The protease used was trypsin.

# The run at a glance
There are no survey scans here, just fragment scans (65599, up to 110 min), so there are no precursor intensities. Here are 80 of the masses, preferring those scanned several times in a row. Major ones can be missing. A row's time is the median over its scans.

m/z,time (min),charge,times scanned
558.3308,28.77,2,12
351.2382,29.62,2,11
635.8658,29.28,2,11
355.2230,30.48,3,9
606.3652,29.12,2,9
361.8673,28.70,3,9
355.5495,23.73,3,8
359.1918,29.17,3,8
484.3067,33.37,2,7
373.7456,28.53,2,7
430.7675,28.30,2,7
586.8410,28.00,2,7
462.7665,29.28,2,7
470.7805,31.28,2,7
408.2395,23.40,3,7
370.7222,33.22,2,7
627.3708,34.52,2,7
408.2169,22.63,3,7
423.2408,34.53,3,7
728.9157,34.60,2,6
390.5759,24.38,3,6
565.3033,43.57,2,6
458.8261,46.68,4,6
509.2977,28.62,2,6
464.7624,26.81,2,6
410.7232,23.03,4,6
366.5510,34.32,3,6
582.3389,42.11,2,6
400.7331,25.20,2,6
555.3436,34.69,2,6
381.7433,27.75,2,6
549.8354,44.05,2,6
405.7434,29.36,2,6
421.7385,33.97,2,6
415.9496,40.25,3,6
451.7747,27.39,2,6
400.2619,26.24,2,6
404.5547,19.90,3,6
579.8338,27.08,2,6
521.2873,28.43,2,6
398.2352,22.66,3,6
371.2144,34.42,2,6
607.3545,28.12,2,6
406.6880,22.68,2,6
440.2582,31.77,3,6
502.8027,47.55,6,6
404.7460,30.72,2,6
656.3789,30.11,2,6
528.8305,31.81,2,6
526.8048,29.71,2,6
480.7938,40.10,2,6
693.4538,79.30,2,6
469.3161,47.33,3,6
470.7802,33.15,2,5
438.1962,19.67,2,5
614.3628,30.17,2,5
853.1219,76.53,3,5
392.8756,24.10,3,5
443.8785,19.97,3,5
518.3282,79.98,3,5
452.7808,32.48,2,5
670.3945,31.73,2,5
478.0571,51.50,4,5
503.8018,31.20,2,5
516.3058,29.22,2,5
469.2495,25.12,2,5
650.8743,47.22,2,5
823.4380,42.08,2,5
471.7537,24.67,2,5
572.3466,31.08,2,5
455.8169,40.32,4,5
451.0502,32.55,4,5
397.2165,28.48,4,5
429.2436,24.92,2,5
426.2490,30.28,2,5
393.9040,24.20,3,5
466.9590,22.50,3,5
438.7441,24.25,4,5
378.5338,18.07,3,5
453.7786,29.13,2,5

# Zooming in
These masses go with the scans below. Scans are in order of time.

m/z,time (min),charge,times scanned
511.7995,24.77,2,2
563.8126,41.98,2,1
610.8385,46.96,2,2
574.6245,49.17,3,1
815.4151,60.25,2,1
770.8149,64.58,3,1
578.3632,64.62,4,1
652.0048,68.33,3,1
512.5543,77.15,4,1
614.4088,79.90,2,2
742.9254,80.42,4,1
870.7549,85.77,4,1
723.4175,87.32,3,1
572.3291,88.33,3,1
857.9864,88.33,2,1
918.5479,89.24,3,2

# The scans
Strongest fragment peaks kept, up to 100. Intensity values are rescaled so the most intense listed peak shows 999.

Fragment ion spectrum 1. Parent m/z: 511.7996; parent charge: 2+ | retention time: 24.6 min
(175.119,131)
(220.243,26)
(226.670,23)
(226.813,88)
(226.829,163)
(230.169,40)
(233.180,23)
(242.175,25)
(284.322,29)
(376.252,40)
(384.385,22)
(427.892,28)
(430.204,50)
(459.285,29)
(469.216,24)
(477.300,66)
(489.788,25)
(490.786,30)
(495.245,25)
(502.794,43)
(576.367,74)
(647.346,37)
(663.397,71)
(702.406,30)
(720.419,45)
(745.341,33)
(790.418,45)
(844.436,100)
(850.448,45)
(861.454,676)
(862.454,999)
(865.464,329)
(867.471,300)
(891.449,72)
Assigned peaks:
mz,ion
175.12,y_1 +R
647.35,y_6
376.25,b_1 +[TMTpro]-A
477.30,b_2 +T
576.37,b_3 +V
663.40,b_4 +S
720.42,b_5 +G
430.20,y_4-NH3
459.29,b_2-H2O
702.41,b_5-H2O
502.79,prec-H2O++
First choice: [TMTpro]-ATVSGQR, 98%

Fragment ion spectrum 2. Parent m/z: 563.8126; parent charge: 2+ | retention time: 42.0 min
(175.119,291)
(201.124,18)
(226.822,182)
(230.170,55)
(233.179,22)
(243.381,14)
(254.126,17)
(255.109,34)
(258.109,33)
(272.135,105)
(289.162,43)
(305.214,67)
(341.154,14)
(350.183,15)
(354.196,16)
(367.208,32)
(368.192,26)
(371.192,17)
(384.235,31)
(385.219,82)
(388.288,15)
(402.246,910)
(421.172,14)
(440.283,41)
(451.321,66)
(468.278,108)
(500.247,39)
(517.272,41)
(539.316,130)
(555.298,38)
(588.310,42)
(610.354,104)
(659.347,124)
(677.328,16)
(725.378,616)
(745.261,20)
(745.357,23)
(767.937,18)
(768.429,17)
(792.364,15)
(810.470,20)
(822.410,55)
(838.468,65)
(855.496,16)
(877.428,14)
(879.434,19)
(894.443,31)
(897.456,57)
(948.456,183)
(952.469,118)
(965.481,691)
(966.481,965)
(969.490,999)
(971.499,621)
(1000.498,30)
Assigned peaks:
mz,ion
175.12,y_1 +R
289.16,y_2 +N
402.25,y_3 +L
517.27,y_4 +D
588.31,y_5 +A
659.35,y_6 +A
468.28,b_1 +[TMTpro]-Y
539.32,b_2 +A
610.35,b_3 +A
725.38,b_4 +D
838.47,b_5 +L
272.14,y_2-NH3
384.24,y_3-H2O
385.22,y_3-NH3
500.25,y_4-NH3
440.28,a_1
810.47,a_5
555.30,prec-NH3++
258.11,int AAD
371.19,int AADL
305.21,cleaved tag
First choice: [TMTpro]-YAADLNR, 99%

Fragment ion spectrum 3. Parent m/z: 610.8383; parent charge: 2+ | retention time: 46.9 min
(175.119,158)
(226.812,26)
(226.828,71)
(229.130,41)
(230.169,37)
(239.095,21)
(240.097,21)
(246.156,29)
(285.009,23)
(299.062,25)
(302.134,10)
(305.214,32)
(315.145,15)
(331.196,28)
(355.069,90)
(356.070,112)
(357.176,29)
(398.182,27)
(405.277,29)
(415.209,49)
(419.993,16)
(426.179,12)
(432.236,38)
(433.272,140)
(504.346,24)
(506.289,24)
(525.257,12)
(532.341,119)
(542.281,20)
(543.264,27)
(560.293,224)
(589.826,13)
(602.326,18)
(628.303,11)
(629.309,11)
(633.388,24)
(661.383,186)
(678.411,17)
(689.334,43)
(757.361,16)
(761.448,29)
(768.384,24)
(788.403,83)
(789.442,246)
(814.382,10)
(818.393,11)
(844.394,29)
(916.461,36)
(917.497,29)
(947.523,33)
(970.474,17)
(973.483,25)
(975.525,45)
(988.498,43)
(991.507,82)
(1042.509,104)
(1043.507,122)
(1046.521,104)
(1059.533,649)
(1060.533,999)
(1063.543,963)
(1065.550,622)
Assigned peaks:
mz,ion
175.12,y_1 +R
246.16,y_2 +A
432.24,y_3 +W
560.29,y_4 +Q
689.33,y_5 +E
788.40,y_6 +V
433.27,b_1 +[TMTpro]-Q
532.34,b_2 +V
661.38,b_3 +E
789.44,b_4 +Q
975.53,b_5 +W
229.13,y_2-NH3
415.21,y_3-NH3
542.28,y_4-H2O
543.26,y_4-NH3
405.28,a_1
504.35,a_2
633.39,a_3
761.45,a_4
947.52,a_5
602.33,prec-NH3++
357.18,int VEQ
305.21,cleaved tag
First choice: [TMTpro]-QVEQWAR, 99%

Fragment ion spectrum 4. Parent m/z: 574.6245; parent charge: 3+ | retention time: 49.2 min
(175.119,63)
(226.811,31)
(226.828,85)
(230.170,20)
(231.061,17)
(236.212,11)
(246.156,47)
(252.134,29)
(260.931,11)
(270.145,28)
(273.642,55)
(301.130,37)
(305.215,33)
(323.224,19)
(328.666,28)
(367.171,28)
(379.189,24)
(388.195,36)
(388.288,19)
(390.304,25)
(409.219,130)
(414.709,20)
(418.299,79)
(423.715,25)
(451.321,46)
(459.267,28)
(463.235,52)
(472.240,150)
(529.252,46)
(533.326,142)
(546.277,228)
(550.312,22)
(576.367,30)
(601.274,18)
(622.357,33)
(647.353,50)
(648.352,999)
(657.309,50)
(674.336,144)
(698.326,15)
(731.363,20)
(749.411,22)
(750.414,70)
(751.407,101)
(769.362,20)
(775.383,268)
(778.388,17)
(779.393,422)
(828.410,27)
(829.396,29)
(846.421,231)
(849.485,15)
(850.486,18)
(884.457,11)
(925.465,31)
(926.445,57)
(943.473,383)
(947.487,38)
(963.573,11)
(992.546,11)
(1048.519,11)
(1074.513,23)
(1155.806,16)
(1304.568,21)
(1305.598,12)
Assigned peaks:
mz,ion
175.12,y_1 +R
246.16,y_2 +A
409.22,y_3 +Y
546.28,y_4 +H
273.64,y_4++
674.34,y_5 +Q
775.38,y_6 +T
388.20,y_6++
846.42,y_7 +A
423.72,y_7++
943.47,y_8 +P
472.24,y_8++
1074.51,y_9 +M
1304.57,y_11 +DD
418.30,b_1 +[TMTpro]-L
533.33,b_2 +D
648.35,b_3 +D
779.39,b_4 +M
947.49,b_6 +PA
529.25,y_4-NH3
657.31,y_5-NH3
379.19,y_6-H2O++
828.41,y_7-H2O
829.40,y_7-NH3
414.71,y_7-H2O++
925.47,y_8-H2O
926.45,y_8-NH3
463.24,y_8-H2O++
390.30,a_1
231.06,int DD
252.13,int PAT-H2O
270.15,int PAT
301.13,int HY
367.17,int TQH
698.33,int PATQHY
305.22,cleaved tag
First choice: [TMTpro]-LDDMPATQHYAR, 99%

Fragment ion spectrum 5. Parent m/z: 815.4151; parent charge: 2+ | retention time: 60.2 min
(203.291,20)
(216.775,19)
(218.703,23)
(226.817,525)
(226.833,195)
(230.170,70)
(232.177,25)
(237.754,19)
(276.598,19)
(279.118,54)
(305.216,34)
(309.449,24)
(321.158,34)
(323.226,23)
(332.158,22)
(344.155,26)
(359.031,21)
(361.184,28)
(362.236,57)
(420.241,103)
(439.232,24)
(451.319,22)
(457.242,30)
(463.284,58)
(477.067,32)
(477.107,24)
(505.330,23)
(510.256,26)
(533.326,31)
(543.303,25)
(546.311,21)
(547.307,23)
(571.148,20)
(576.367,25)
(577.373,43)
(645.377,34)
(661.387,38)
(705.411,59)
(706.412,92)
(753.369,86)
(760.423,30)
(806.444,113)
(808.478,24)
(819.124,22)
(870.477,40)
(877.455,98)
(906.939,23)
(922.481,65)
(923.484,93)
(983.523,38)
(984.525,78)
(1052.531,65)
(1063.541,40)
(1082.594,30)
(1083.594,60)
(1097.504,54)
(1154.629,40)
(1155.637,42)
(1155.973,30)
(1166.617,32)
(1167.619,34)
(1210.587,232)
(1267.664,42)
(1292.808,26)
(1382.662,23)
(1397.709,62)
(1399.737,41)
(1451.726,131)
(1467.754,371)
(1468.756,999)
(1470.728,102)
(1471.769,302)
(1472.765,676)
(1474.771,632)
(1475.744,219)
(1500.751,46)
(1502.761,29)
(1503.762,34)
Assigned peaks:
mz,ion
439.23,y_3 +TYR
753.37,y_5 +WQ
1097.50,y_9
1210.59,y_10 +L
420.24,b_1 +[TMTpro]-D
533.33,b_2 +L
661.39,b_4 +GA
877.46,b_6 +SE
1063.54,b_7 +W
321.16,y_2-NH3
505.33,a_2
305.22,cleaved tag
First choice: [TMTpro]-DLGASEWQTYR, 90%

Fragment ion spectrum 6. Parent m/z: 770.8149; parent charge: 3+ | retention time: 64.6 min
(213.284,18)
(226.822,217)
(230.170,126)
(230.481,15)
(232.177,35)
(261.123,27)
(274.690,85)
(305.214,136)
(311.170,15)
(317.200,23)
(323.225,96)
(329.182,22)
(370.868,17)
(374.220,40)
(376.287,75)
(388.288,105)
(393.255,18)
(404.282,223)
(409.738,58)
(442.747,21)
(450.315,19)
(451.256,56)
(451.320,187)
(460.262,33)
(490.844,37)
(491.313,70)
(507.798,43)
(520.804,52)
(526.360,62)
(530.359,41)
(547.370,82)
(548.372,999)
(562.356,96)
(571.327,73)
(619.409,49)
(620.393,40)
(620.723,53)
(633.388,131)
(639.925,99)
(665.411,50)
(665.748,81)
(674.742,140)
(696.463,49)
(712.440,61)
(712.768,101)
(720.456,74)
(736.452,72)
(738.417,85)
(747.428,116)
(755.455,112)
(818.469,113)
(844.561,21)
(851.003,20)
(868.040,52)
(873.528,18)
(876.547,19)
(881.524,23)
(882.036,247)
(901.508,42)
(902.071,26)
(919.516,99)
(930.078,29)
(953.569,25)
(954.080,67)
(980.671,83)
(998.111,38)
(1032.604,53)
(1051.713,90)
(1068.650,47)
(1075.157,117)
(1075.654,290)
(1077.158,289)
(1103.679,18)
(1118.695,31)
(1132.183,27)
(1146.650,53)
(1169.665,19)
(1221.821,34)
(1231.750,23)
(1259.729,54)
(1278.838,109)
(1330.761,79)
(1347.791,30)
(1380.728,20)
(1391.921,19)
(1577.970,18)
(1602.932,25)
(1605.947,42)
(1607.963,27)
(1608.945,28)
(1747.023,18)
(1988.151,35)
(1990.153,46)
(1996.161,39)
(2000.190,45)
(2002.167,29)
Assigned peaks:
mz,ion
451.32,y_1 +K[TMTpro]
548.37,y_2 +P
274.69,y_2++
980.67,y_3 +K[TMTpro]
490.84,y_3++
1051.71,y_4 +A
526.36,y_4++
1221.82,y_6 +GL
1278.84,y_7 +G
639.93,y_7++
1391.92,y_8 +L
696.46,y_8++
954.08,y_14++
404.28,b_1 +[TMTpro]-V
491.31,b_2 +S
562.36,b_3 +A
633.39,b_4 +A
747.43,b_5 +N
818.47,b_6 +A
919.52,b_7 +T
1032.60,b_8 +L
1146.65,b_10 +GG
1259.73,b_11 +L
1330.76,b_12 +A
882.04,b_13++ +K[TMTpro]
530.36,y_2-H2O
901.51,b_7-H2O
873.53,b_13-NH3++
376.29,a_1
329.18,int TLGG
305.21,cleaved tag
First choice: [TMTpro]-VSAANATLGGLAK[TMTpro]PK[TMTpro], 99%

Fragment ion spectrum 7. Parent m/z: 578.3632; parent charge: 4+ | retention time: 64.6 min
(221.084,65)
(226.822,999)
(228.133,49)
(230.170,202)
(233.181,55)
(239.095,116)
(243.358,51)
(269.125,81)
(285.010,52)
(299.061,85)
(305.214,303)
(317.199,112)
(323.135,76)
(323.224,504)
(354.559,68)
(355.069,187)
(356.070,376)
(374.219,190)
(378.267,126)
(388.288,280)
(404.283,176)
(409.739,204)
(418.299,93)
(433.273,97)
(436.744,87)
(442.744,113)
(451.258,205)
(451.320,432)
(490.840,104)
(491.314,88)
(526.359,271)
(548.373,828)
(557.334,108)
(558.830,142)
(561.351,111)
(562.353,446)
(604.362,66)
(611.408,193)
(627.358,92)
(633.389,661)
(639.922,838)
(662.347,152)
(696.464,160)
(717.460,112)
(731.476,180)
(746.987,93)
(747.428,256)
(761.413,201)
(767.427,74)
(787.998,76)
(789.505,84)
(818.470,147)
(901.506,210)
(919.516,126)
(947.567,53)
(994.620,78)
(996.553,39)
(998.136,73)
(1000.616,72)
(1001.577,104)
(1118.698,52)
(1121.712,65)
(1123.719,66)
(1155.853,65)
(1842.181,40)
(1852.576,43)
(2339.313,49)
The same neutral mass as scan 6, in a different charge state and at about the same time. Shared peaks include that scan's b_6, b_7, y_1, y_2, y_3++, y_4++, y_7++ and y_8++.
Assigned peaks:
mz,ion
451.32,y_1 +K[TMTpro]
548.37,y_2 +P
490.84,y_3++ +K[TMTpro]
526.36,y_4++ +A
611.41,y_6++ +GL
639.92,y_7++ +G
696.46,y_8++ +L
746.99,y_9++ +T
404.28,b_1 +[TMTpro]-V
491.31,b_2 +S
562.35,b_3 +A
633.39,b_4 +A
747.43,b_5 +N
818.47,b_6 +A
919.52,b_7 +T
901.51,b_7-H2O
228.13,int LGG
305.21,cleaved tag
First choice: [TMTpro]-VSAANATLGGLAK[TMTpro]PK[TMTpro], 99%

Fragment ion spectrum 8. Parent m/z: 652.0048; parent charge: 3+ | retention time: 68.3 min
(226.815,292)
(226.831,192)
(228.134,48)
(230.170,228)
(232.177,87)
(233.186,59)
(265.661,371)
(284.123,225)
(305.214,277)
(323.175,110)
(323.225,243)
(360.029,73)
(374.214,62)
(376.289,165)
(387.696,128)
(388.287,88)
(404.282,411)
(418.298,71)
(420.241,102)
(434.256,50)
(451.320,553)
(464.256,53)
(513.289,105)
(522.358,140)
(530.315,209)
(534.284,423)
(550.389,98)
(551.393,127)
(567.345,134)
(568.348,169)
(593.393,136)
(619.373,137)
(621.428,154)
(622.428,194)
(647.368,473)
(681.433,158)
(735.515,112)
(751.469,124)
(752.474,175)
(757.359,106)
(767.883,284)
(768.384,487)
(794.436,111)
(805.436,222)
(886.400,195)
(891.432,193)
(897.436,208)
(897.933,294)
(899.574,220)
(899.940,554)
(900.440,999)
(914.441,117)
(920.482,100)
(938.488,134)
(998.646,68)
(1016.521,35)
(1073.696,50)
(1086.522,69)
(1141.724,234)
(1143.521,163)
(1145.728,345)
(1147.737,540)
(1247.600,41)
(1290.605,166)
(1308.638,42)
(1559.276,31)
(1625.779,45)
Assigned peaks:
mz,ion
530.32,y_4
265.66,y_4++
323.18,y_5++ +D
387.70,y_6++ +E
767.88,y_13++
420.24,b_1 +[TMTpro]-D
534.28,b_2 +N
647.37,b_3 +I
794.44,b_4 +F
938.49,b_6 +GS
513.29,y_4-NH3
757.36,y_6-NH3
886.40,y_7-NH3
1086.52,y_9-NH3
1290.61,y_11-NH3
920.48,b_6-H2O
619.37,a_3
305.21,cleaved tag
768.38,y_13++ iso1
First choice: [TMTpro]-DNIFGSIEEDAQRR, 99%

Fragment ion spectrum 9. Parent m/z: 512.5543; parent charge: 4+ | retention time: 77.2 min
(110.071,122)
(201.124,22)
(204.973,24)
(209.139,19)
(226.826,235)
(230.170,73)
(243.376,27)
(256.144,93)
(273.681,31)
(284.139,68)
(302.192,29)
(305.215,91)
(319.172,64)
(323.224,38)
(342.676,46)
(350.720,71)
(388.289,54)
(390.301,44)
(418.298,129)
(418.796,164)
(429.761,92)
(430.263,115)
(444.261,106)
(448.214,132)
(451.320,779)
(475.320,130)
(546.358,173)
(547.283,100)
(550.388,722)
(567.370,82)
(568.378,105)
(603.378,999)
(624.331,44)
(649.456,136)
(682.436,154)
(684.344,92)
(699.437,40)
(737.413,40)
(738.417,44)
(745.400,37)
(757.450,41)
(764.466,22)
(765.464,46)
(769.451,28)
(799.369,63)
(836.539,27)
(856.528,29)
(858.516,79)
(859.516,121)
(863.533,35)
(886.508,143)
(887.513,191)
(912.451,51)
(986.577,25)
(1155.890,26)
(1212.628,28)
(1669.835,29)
Assigned peaks:
mz,ion
319.17,y_3 +GSR
448.21,y_4 +E
547.28,y_5 +V
684.34,y_6 +H
342.68,y_6++
799.37,y_7 +D
912.45,y_8 +L
418.80,b_2++ +[TMTpro]-VK[TMTpro]
568.38,b_4++ +WI
682.44,b_6++ +LD
110.07,H immonium
305.22,cleaved tag
First choice: [TMTpro]-VK[TMTpro]WILDHVEGSR, 99%
Further peaks fit a co-eluting peptide: [TMTpro]-IGAGPWVVK[TMTpro], charge 3, m/z 512.32; its peaks: y_1 451.32, b_2 475.32, b_3 546.36, y_2 550.39, b_4 603.38, y_3 649.46, b_6 886.51

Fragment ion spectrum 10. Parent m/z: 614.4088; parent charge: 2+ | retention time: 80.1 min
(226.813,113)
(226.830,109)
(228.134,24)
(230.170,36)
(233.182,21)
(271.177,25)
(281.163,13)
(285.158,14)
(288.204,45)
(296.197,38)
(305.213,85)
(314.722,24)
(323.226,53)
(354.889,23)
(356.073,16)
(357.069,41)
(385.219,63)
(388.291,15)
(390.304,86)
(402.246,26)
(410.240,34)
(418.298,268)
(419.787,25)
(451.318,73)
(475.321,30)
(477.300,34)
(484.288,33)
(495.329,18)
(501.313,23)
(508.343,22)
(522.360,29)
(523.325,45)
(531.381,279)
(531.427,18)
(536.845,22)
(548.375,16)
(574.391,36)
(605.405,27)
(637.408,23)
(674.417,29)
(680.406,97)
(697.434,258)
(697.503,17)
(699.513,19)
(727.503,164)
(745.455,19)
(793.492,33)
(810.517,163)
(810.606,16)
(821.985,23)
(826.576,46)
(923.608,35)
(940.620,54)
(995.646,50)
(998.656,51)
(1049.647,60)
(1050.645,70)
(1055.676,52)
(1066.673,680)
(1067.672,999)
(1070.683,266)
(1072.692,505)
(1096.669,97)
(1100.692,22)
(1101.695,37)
Assigned peaks:
mz,ion
288.20,y_2 +LR
402.25,y_3 +N
501.31,y_4 +V
697.43,y_6 +PV
810.52,y_7 +I
418.30,b_1 +[TMTpro]-I
531.38,b_2 +I
727.50,b_4 +PV
826.58,b_5 +V
940.62,b_6 +N
271.18,y_2-NH3
385.22,y_3-NH3
484.29,y_4-NH3
680.41,y_6-NH3
793.49,y_7-NH3
390.30,a_1
699.51,a_4
605.41,prec-H2O++
296.20,int PVV
410.24,int PVVN
523.33,int PVVNL
305.21,cleaved tag
First choice: [TMTpro]-IIPVVNLR, 98%

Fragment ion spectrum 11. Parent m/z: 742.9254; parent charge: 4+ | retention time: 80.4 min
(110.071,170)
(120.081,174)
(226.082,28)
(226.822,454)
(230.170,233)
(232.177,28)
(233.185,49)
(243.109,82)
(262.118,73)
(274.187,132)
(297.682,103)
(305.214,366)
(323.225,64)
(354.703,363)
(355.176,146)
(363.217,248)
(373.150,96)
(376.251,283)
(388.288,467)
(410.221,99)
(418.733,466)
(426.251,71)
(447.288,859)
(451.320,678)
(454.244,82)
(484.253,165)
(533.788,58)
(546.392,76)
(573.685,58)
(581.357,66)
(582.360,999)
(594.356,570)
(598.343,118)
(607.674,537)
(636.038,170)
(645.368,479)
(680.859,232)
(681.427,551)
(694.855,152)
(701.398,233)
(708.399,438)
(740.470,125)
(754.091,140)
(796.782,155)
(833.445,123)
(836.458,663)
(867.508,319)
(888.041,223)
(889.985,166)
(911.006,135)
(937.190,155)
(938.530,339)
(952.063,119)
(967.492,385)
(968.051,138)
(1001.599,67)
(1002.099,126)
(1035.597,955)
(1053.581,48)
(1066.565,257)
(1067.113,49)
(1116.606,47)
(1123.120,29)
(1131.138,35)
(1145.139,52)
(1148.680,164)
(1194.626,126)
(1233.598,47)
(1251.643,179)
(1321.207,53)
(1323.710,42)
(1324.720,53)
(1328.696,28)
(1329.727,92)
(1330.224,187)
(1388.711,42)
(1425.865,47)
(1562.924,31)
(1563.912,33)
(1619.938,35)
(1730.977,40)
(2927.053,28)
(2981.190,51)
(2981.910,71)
Assigned peaks:
mz,ion
451.32,y_1 +K[TMTpro]
582.36,y_2 +M
681.43,y_3 +V
867.51,y_4 +W
1035.60,y_6 +PA
1148.68,y_7 +L
888.04,y_10++ +GHK[TMTpro]
952.06,y_11++ +Q
1001.60,y_12++ +V
1067.11,y_13++ +M
1131.14,y_14++ +Q
376.25,b_1 +[TMTpro]-A
447.29,b_2 +A
594.36,b_3 +F
708.40,b_4 +N
836.46,b_5 +Q
967.49,b_6 +M
1066.57,b_7 +V
1194.63,b_8 +Q
1251.64,b_9 +G
1388.71,b_10 +H
694.86,b_10++
911.01,b_11++ +K[TMTpro]
607.67,b_11+++
645.37,b_12+++ +L
701.40,b_14+++ +PA
243.11,int NQ
262.12,int FN
355.18,int PAW
454.24,int PAWV
546.39,int K[TMTpro]L
740.47,int GHK[TMTpro]L
110.07,H immonium
120.08,F immonium
305.21,cleaved tag
1002.10,y_12++ iso1
First choice: [TMTpro]-AAFNQMVQGHK[TMTpro]LPAWVMK[TMTpro], 99%

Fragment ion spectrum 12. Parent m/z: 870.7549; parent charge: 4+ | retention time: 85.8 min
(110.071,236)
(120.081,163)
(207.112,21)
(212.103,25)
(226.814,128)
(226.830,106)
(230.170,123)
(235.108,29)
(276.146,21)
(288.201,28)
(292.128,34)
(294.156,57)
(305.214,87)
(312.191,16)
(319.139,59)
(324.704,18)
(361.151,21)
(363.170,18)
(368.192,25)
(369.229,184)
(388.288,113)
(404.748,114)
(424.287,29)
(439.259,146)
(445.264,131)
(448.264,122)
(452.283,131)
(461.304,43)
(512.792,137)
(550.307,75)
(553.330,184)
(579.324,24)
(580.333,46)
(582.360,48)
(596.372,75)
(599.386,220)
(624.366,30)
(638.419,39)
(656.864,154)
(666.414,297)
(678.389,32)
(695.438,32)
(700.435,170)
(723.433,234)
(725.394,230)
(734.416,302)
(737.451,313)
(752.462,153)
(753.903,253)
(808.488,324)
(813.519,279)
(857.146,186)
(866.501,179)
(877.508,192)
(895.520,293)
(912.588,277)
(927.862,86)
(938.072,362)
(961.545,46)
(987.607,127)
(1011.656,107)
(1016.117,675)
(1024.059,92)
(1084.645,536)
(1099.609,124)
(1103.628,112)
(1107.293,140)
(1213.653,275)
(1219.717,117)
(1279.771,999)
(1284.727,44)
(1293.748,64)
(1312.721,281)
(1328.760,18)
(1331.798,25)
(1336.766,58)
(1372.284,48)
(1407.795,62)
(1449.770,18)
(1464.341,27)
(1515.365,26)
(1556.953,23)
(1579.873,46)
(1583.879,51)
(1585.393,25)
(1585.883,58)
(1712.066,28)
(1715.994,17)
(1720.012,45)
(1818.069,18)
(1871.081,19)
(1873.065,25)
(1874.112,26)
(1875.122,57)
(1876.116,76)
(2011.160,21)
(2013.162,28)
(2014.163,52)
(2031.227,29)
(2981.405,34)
Assigned peaks:
mz,ion
288.20,y_2 +LR
599.39,y_5 +PTI
700.44,y_6 +T
813.52,y_7 +L
912.59,y_8 +V
1011.66,y_9 +V
1279.77,y_12 +PGN
1712.07,y_13 +K[TMTpro]
1875.12,y_14 +Y
938.07,y_14++
987.61,y_15++ +V
2031.23,y_16 +G
1016.12,y_16++
1084.65,y_17++ +H
723.43,y_17+++
1219.72,y_20++ +GNV
1336.77,y_22++ +SF
1372.28,y_23++ +A
1407.80,y_24++ +A
1464.34,y_25++ +I
452.28,b_1 +[TMTpro]-F
553.33,b_2 +T
666.41,b_3 +I
737.45,b_4 +A
808.49,b_5 +A
895.52,b_6 +S
1099.61,b_8 +FG
1213.65,b_9 +N
1312.72,b_10 +V
1449.77,b_11 +H
725.39,b_11++
753.90,b_12++ +G
734.42,b_15+++ +VYK[TMTpro]
582.36,y_5-NH3
877.51,b_6-H2O
424.29,a_1
638.42,a_3
1284.73,a_10
866.50,prec-NH3++++
207.11,int SF-CO
235.11,int SF
292.13,int SFG
294.16,int VHG
312.19,int LTP
319.14,int FGN
368.19,int PGNV
596.37,int YK[TMTpro]
695.44,int VYK[TMTpro]
752.46,int GVYK[TMTpro]
110.07,H immonium
120.08,F immonium
305.21,cleaved tag
1876.12,y_14 iso1
First choice: [TMTpro]-FTIAASFGNVHGVYK[TMTpro]PGNVVLTPTILR, 99%

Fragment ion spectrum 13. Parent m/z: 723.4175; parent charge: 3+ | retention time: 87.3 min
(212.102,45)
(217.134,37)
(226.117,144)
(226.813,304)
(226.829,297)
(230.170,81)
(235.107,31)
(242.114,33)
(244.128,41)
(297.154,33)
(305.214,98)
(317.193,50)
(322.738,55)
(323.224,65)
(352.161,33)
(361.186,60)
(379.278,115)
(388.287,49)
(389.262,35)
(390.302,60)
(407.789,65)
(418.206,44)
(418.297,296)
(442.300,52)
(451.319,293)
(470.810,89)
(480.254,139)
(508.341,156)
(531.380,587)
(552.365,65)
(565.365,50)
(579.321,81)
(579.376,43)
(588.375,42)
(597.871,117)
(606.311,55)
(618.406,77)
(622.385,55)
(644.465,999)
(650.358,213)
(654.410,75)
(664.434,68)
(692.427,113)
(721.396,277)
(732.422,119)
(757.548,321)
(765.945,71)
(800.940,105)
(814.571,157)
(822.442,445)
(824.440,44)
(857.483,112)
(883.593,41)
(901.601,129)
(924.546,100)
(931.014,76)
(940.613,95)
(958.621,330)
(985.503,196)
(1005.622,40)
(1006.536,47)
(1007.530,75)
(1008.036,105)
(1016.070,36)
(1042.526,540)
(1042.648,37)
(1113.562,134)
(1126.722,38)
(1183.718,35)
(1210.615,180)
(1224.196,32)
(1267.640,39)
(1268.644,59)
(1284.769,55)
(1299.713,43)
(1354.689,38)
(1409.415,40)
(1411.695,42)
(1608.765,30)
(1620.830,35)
Assigned peaks:
mz,ion
317.19,y_3 +AAR
480.25,y_4 +Y
579.32,y_5 +V
650.36,y_6 +A
721.40,y_7 +A
822.44,y_8 +T
985.50,y_9 +Y
1042.53,y_10 +G
1113.56,y_11 +A
1210.62,y_12 +P
1267.64,y_13 +G
1411.70,y_15 +GS
418.30,b_1 +[TMTpro]-L
531.38,b_2 +L
644.47,b_3 +I
757.55,b_4 +L
814.57,b_5 +G
901.60,b_6 +S
958.62,b_7 +G
1126.72,b_9 +PA
1183.72,b_10 +G
1620.83,y_17-NH3
883.59,b_6-H2O
940.61,b_7-H2O
390.30,a_1
226.12,int GPA
235.11,int YA
242.11,int SGP
244.13,int TAA
305.21,cleaved tag
1268.64,y_13 iso1
First choice: [TMTpro]-LLILGSGPAGYTAAVYAAR, 99%

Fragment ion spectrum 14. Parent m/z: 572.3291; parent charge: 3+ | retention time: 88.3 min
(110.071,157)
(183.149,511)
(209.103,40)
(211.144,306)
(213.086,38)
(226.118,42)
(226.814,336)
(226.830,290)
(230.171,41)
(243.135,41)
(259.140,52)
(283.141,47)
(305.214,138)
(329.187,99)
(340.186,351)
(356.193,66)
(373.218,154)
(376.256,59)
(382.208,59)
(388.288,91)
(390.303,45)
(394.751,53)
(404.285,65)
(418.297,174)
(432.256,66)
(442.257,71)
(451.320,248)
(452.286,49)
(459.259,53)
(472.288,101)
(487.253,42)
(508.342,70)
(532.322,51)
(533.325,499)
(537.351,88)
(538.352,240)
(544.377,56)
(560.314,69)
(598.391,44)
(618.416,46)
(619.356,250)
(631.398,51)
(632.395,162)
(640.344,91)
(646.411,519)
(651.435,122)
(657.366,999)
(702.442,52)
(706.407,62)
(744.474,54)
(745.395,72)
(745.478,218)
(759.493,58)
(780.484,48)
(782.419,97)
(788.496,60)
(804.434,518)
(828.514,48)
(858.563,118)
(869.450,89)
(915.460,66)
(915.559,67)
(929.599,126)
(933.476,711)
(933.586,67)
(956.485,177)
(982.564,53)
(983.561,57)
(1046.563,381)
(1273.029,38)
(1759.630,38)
Assigned peaks:
mz,ion
373.22,y_3 +PTR
472.29,y_4 +V
619.36,y_5 +F
782.42,y_6 +Y
869.45,y_7 +S
956.49,y_8 +S
418.30,b_1 +[TMTpro]-I
533.33,b_2 +D
646.41,b_3 +I
759.49,b_4 +I
259.14,y_2-NH3
356.19,y_3-NH3
828.51,b_5-H2O
390.30,a_1
618.42,a_3
305.21,cleaved tag
First choice: [TMTpro]-IDIISSYFVPTR, 99%

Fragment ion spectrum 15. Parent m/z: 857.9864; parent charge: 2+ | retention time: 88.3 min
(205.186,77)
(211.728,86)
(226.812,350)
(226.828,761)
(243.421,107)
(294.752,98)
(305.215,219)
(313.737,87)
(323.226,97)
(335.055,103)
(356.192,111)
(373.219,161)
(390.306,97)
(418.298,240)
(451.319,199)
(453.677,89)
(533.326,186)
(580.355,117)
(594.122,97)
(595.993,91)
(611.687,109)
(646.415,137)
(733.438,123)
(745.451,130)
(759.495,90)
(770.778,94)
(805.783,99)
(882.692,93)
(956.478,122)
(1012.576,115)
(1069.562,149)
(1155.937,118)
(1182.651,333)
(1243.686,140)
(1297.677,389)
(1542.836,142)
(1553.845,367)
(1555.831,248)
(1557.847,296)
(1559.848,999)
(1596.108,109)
The same neutral mass as scan 14, in a different charge state and at about the same time. Shared peaks include scan 14's b_1, b_2, b_3, b_4, y_3 and y_8.
Assigned peaks:
mz,ion
373.22,y_3 +PTR
956.48,y_8
1069.56,y_9 +I
1182.65,y_10 +I
1297.68,y_11 +D
418.30,b_1 +[TMTpro]-I
533.33,b_2 +D
646.42,b_3 +I
759.50,b_4 +I
1243.69,b_8
356.19,y_3-NH3
390.31,a_1
305.22,cleaved tag
First choice: [TMTpro]-IDIISSYFVPTR, 85%

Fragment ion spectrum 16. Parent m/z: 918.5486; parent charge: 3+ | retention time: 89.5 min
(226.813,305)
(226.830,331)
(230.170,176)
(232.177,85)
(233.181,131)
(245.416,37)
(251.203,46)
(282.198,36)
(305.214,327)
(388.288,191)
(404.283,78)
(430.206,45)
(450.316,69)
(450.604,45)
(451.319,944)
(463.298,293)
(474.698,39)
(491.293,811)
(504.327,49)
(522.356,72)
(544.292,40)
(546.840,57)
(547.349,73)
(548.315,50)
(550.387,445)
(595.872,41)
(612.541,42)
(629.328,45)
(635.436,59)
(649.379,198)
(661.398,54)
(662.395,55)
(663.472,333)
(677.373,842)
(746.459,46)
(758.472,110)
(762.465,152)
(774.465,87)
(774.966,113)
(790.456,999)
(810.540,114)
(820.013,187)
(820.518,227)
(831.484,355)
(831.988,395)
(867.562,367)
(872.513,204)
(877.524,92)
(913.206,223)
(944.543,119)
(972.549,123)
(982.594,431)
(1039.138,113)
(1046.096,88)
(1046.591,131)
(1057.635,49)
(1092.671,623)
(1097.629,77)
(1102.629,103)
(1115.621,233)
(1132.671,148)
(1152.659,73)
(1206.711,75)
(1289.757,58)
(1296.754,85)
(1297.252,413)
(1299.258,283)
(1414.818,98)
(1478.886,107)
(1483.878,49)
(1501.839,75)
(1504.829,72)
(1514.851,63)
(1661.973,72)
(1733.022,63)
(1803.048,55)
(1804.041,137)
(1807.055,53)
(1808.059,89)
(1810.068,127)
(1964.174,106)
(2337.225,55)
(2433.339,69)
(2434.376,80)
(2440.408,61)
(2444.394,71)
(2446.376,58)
Assigned peaks:
mz,ion
451.32,y_1 +K[TMTpro]
550.39,y_2 +V
663.47,y_3 +L
810.54,y_4 +F
867.56,y_5 +G
1092.67,y_7 +PQ
546.84,y_7++
1206.71,y_8 +N
820.01,y_9++ +K[TMTpro]
877.52,y_10++ +D
1964.17,y_12 +PL
982.59,y_12++
1039.14,y_13++ +L
491.29,b_1 +[TMTpro]-W
677.37,b_2 +W
790.46,b_3 +L
1115.62,b_6 +PLD
774.47,b_7++ +K[TMTpro]
1661.97,b_8 +N
831.48,b_8++
972.55,b_11++ +PQG
1046.10,b_12++ +F
1102.63,b_13++ +L
463.30,a_1
649.38,a_2
762.47,a_3
430.21,int PQGF
547.35,int K[TMTpro]N
758.47,int PLDK[TMTpro]
872.51,int PLDK[TMTpro]N
305.21,cleaved tag
774.97,b_7++ iso1
820.52,y_9++ iso1
831.99,b_8++ iso1
1046.59,b_12++ iso1
First choice: [TMTpro]-WWLPLDK[TMTpro]NPQGFLVK[TMTpro], 99%

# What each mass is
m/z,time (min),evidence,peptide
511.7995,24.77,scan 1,[TMTpro]-ATVSGQR
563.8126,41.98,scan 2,[TMTpro]-YAADLNR
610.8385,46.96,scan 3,[TMTpro]-QVEQWAR
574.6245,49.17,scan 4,[TMTpro]-LDDMPATQHYAR
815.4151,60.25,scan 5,[TMTpro]-DLGASEWQTYR
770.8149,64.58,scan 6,[TMTpro]-VSAANATLGGLAK[TMTpro]PK[TMTpro]
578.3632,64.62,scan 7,[TMTpro]-VSAANATLGGLAK[TMTpro]PK[TMTpro]
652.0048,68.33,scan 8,[TMTpro]-DNIFGSIEEDAQRR
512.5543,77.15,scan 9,[TMTpro]-VK[TMTpro]WILDHVEGSR
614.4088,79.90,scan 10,[TMTpro]-IIPVVNLR
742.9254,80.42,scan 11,[TMTpro]-AAFNQMVQGHK[TMTpro]LPAWVMK[TMTpro]
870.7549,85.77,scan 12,[TMTpro]-FTIAASFGNVHGVYK[TMTpro]PGNVVLTPTILR
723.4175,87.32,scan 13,[TMTpro]-LLILGSGPAGYTAAVYAAR
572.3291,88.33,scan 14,[TMTpro]-IDIISSYFVPTR
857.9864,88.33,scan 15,[TMTpro]-IDIISSYFVPTR
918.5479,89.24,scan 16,[TMTpro]-WWLPLDK[TMTpro]NPQGFLVK[TMTpro]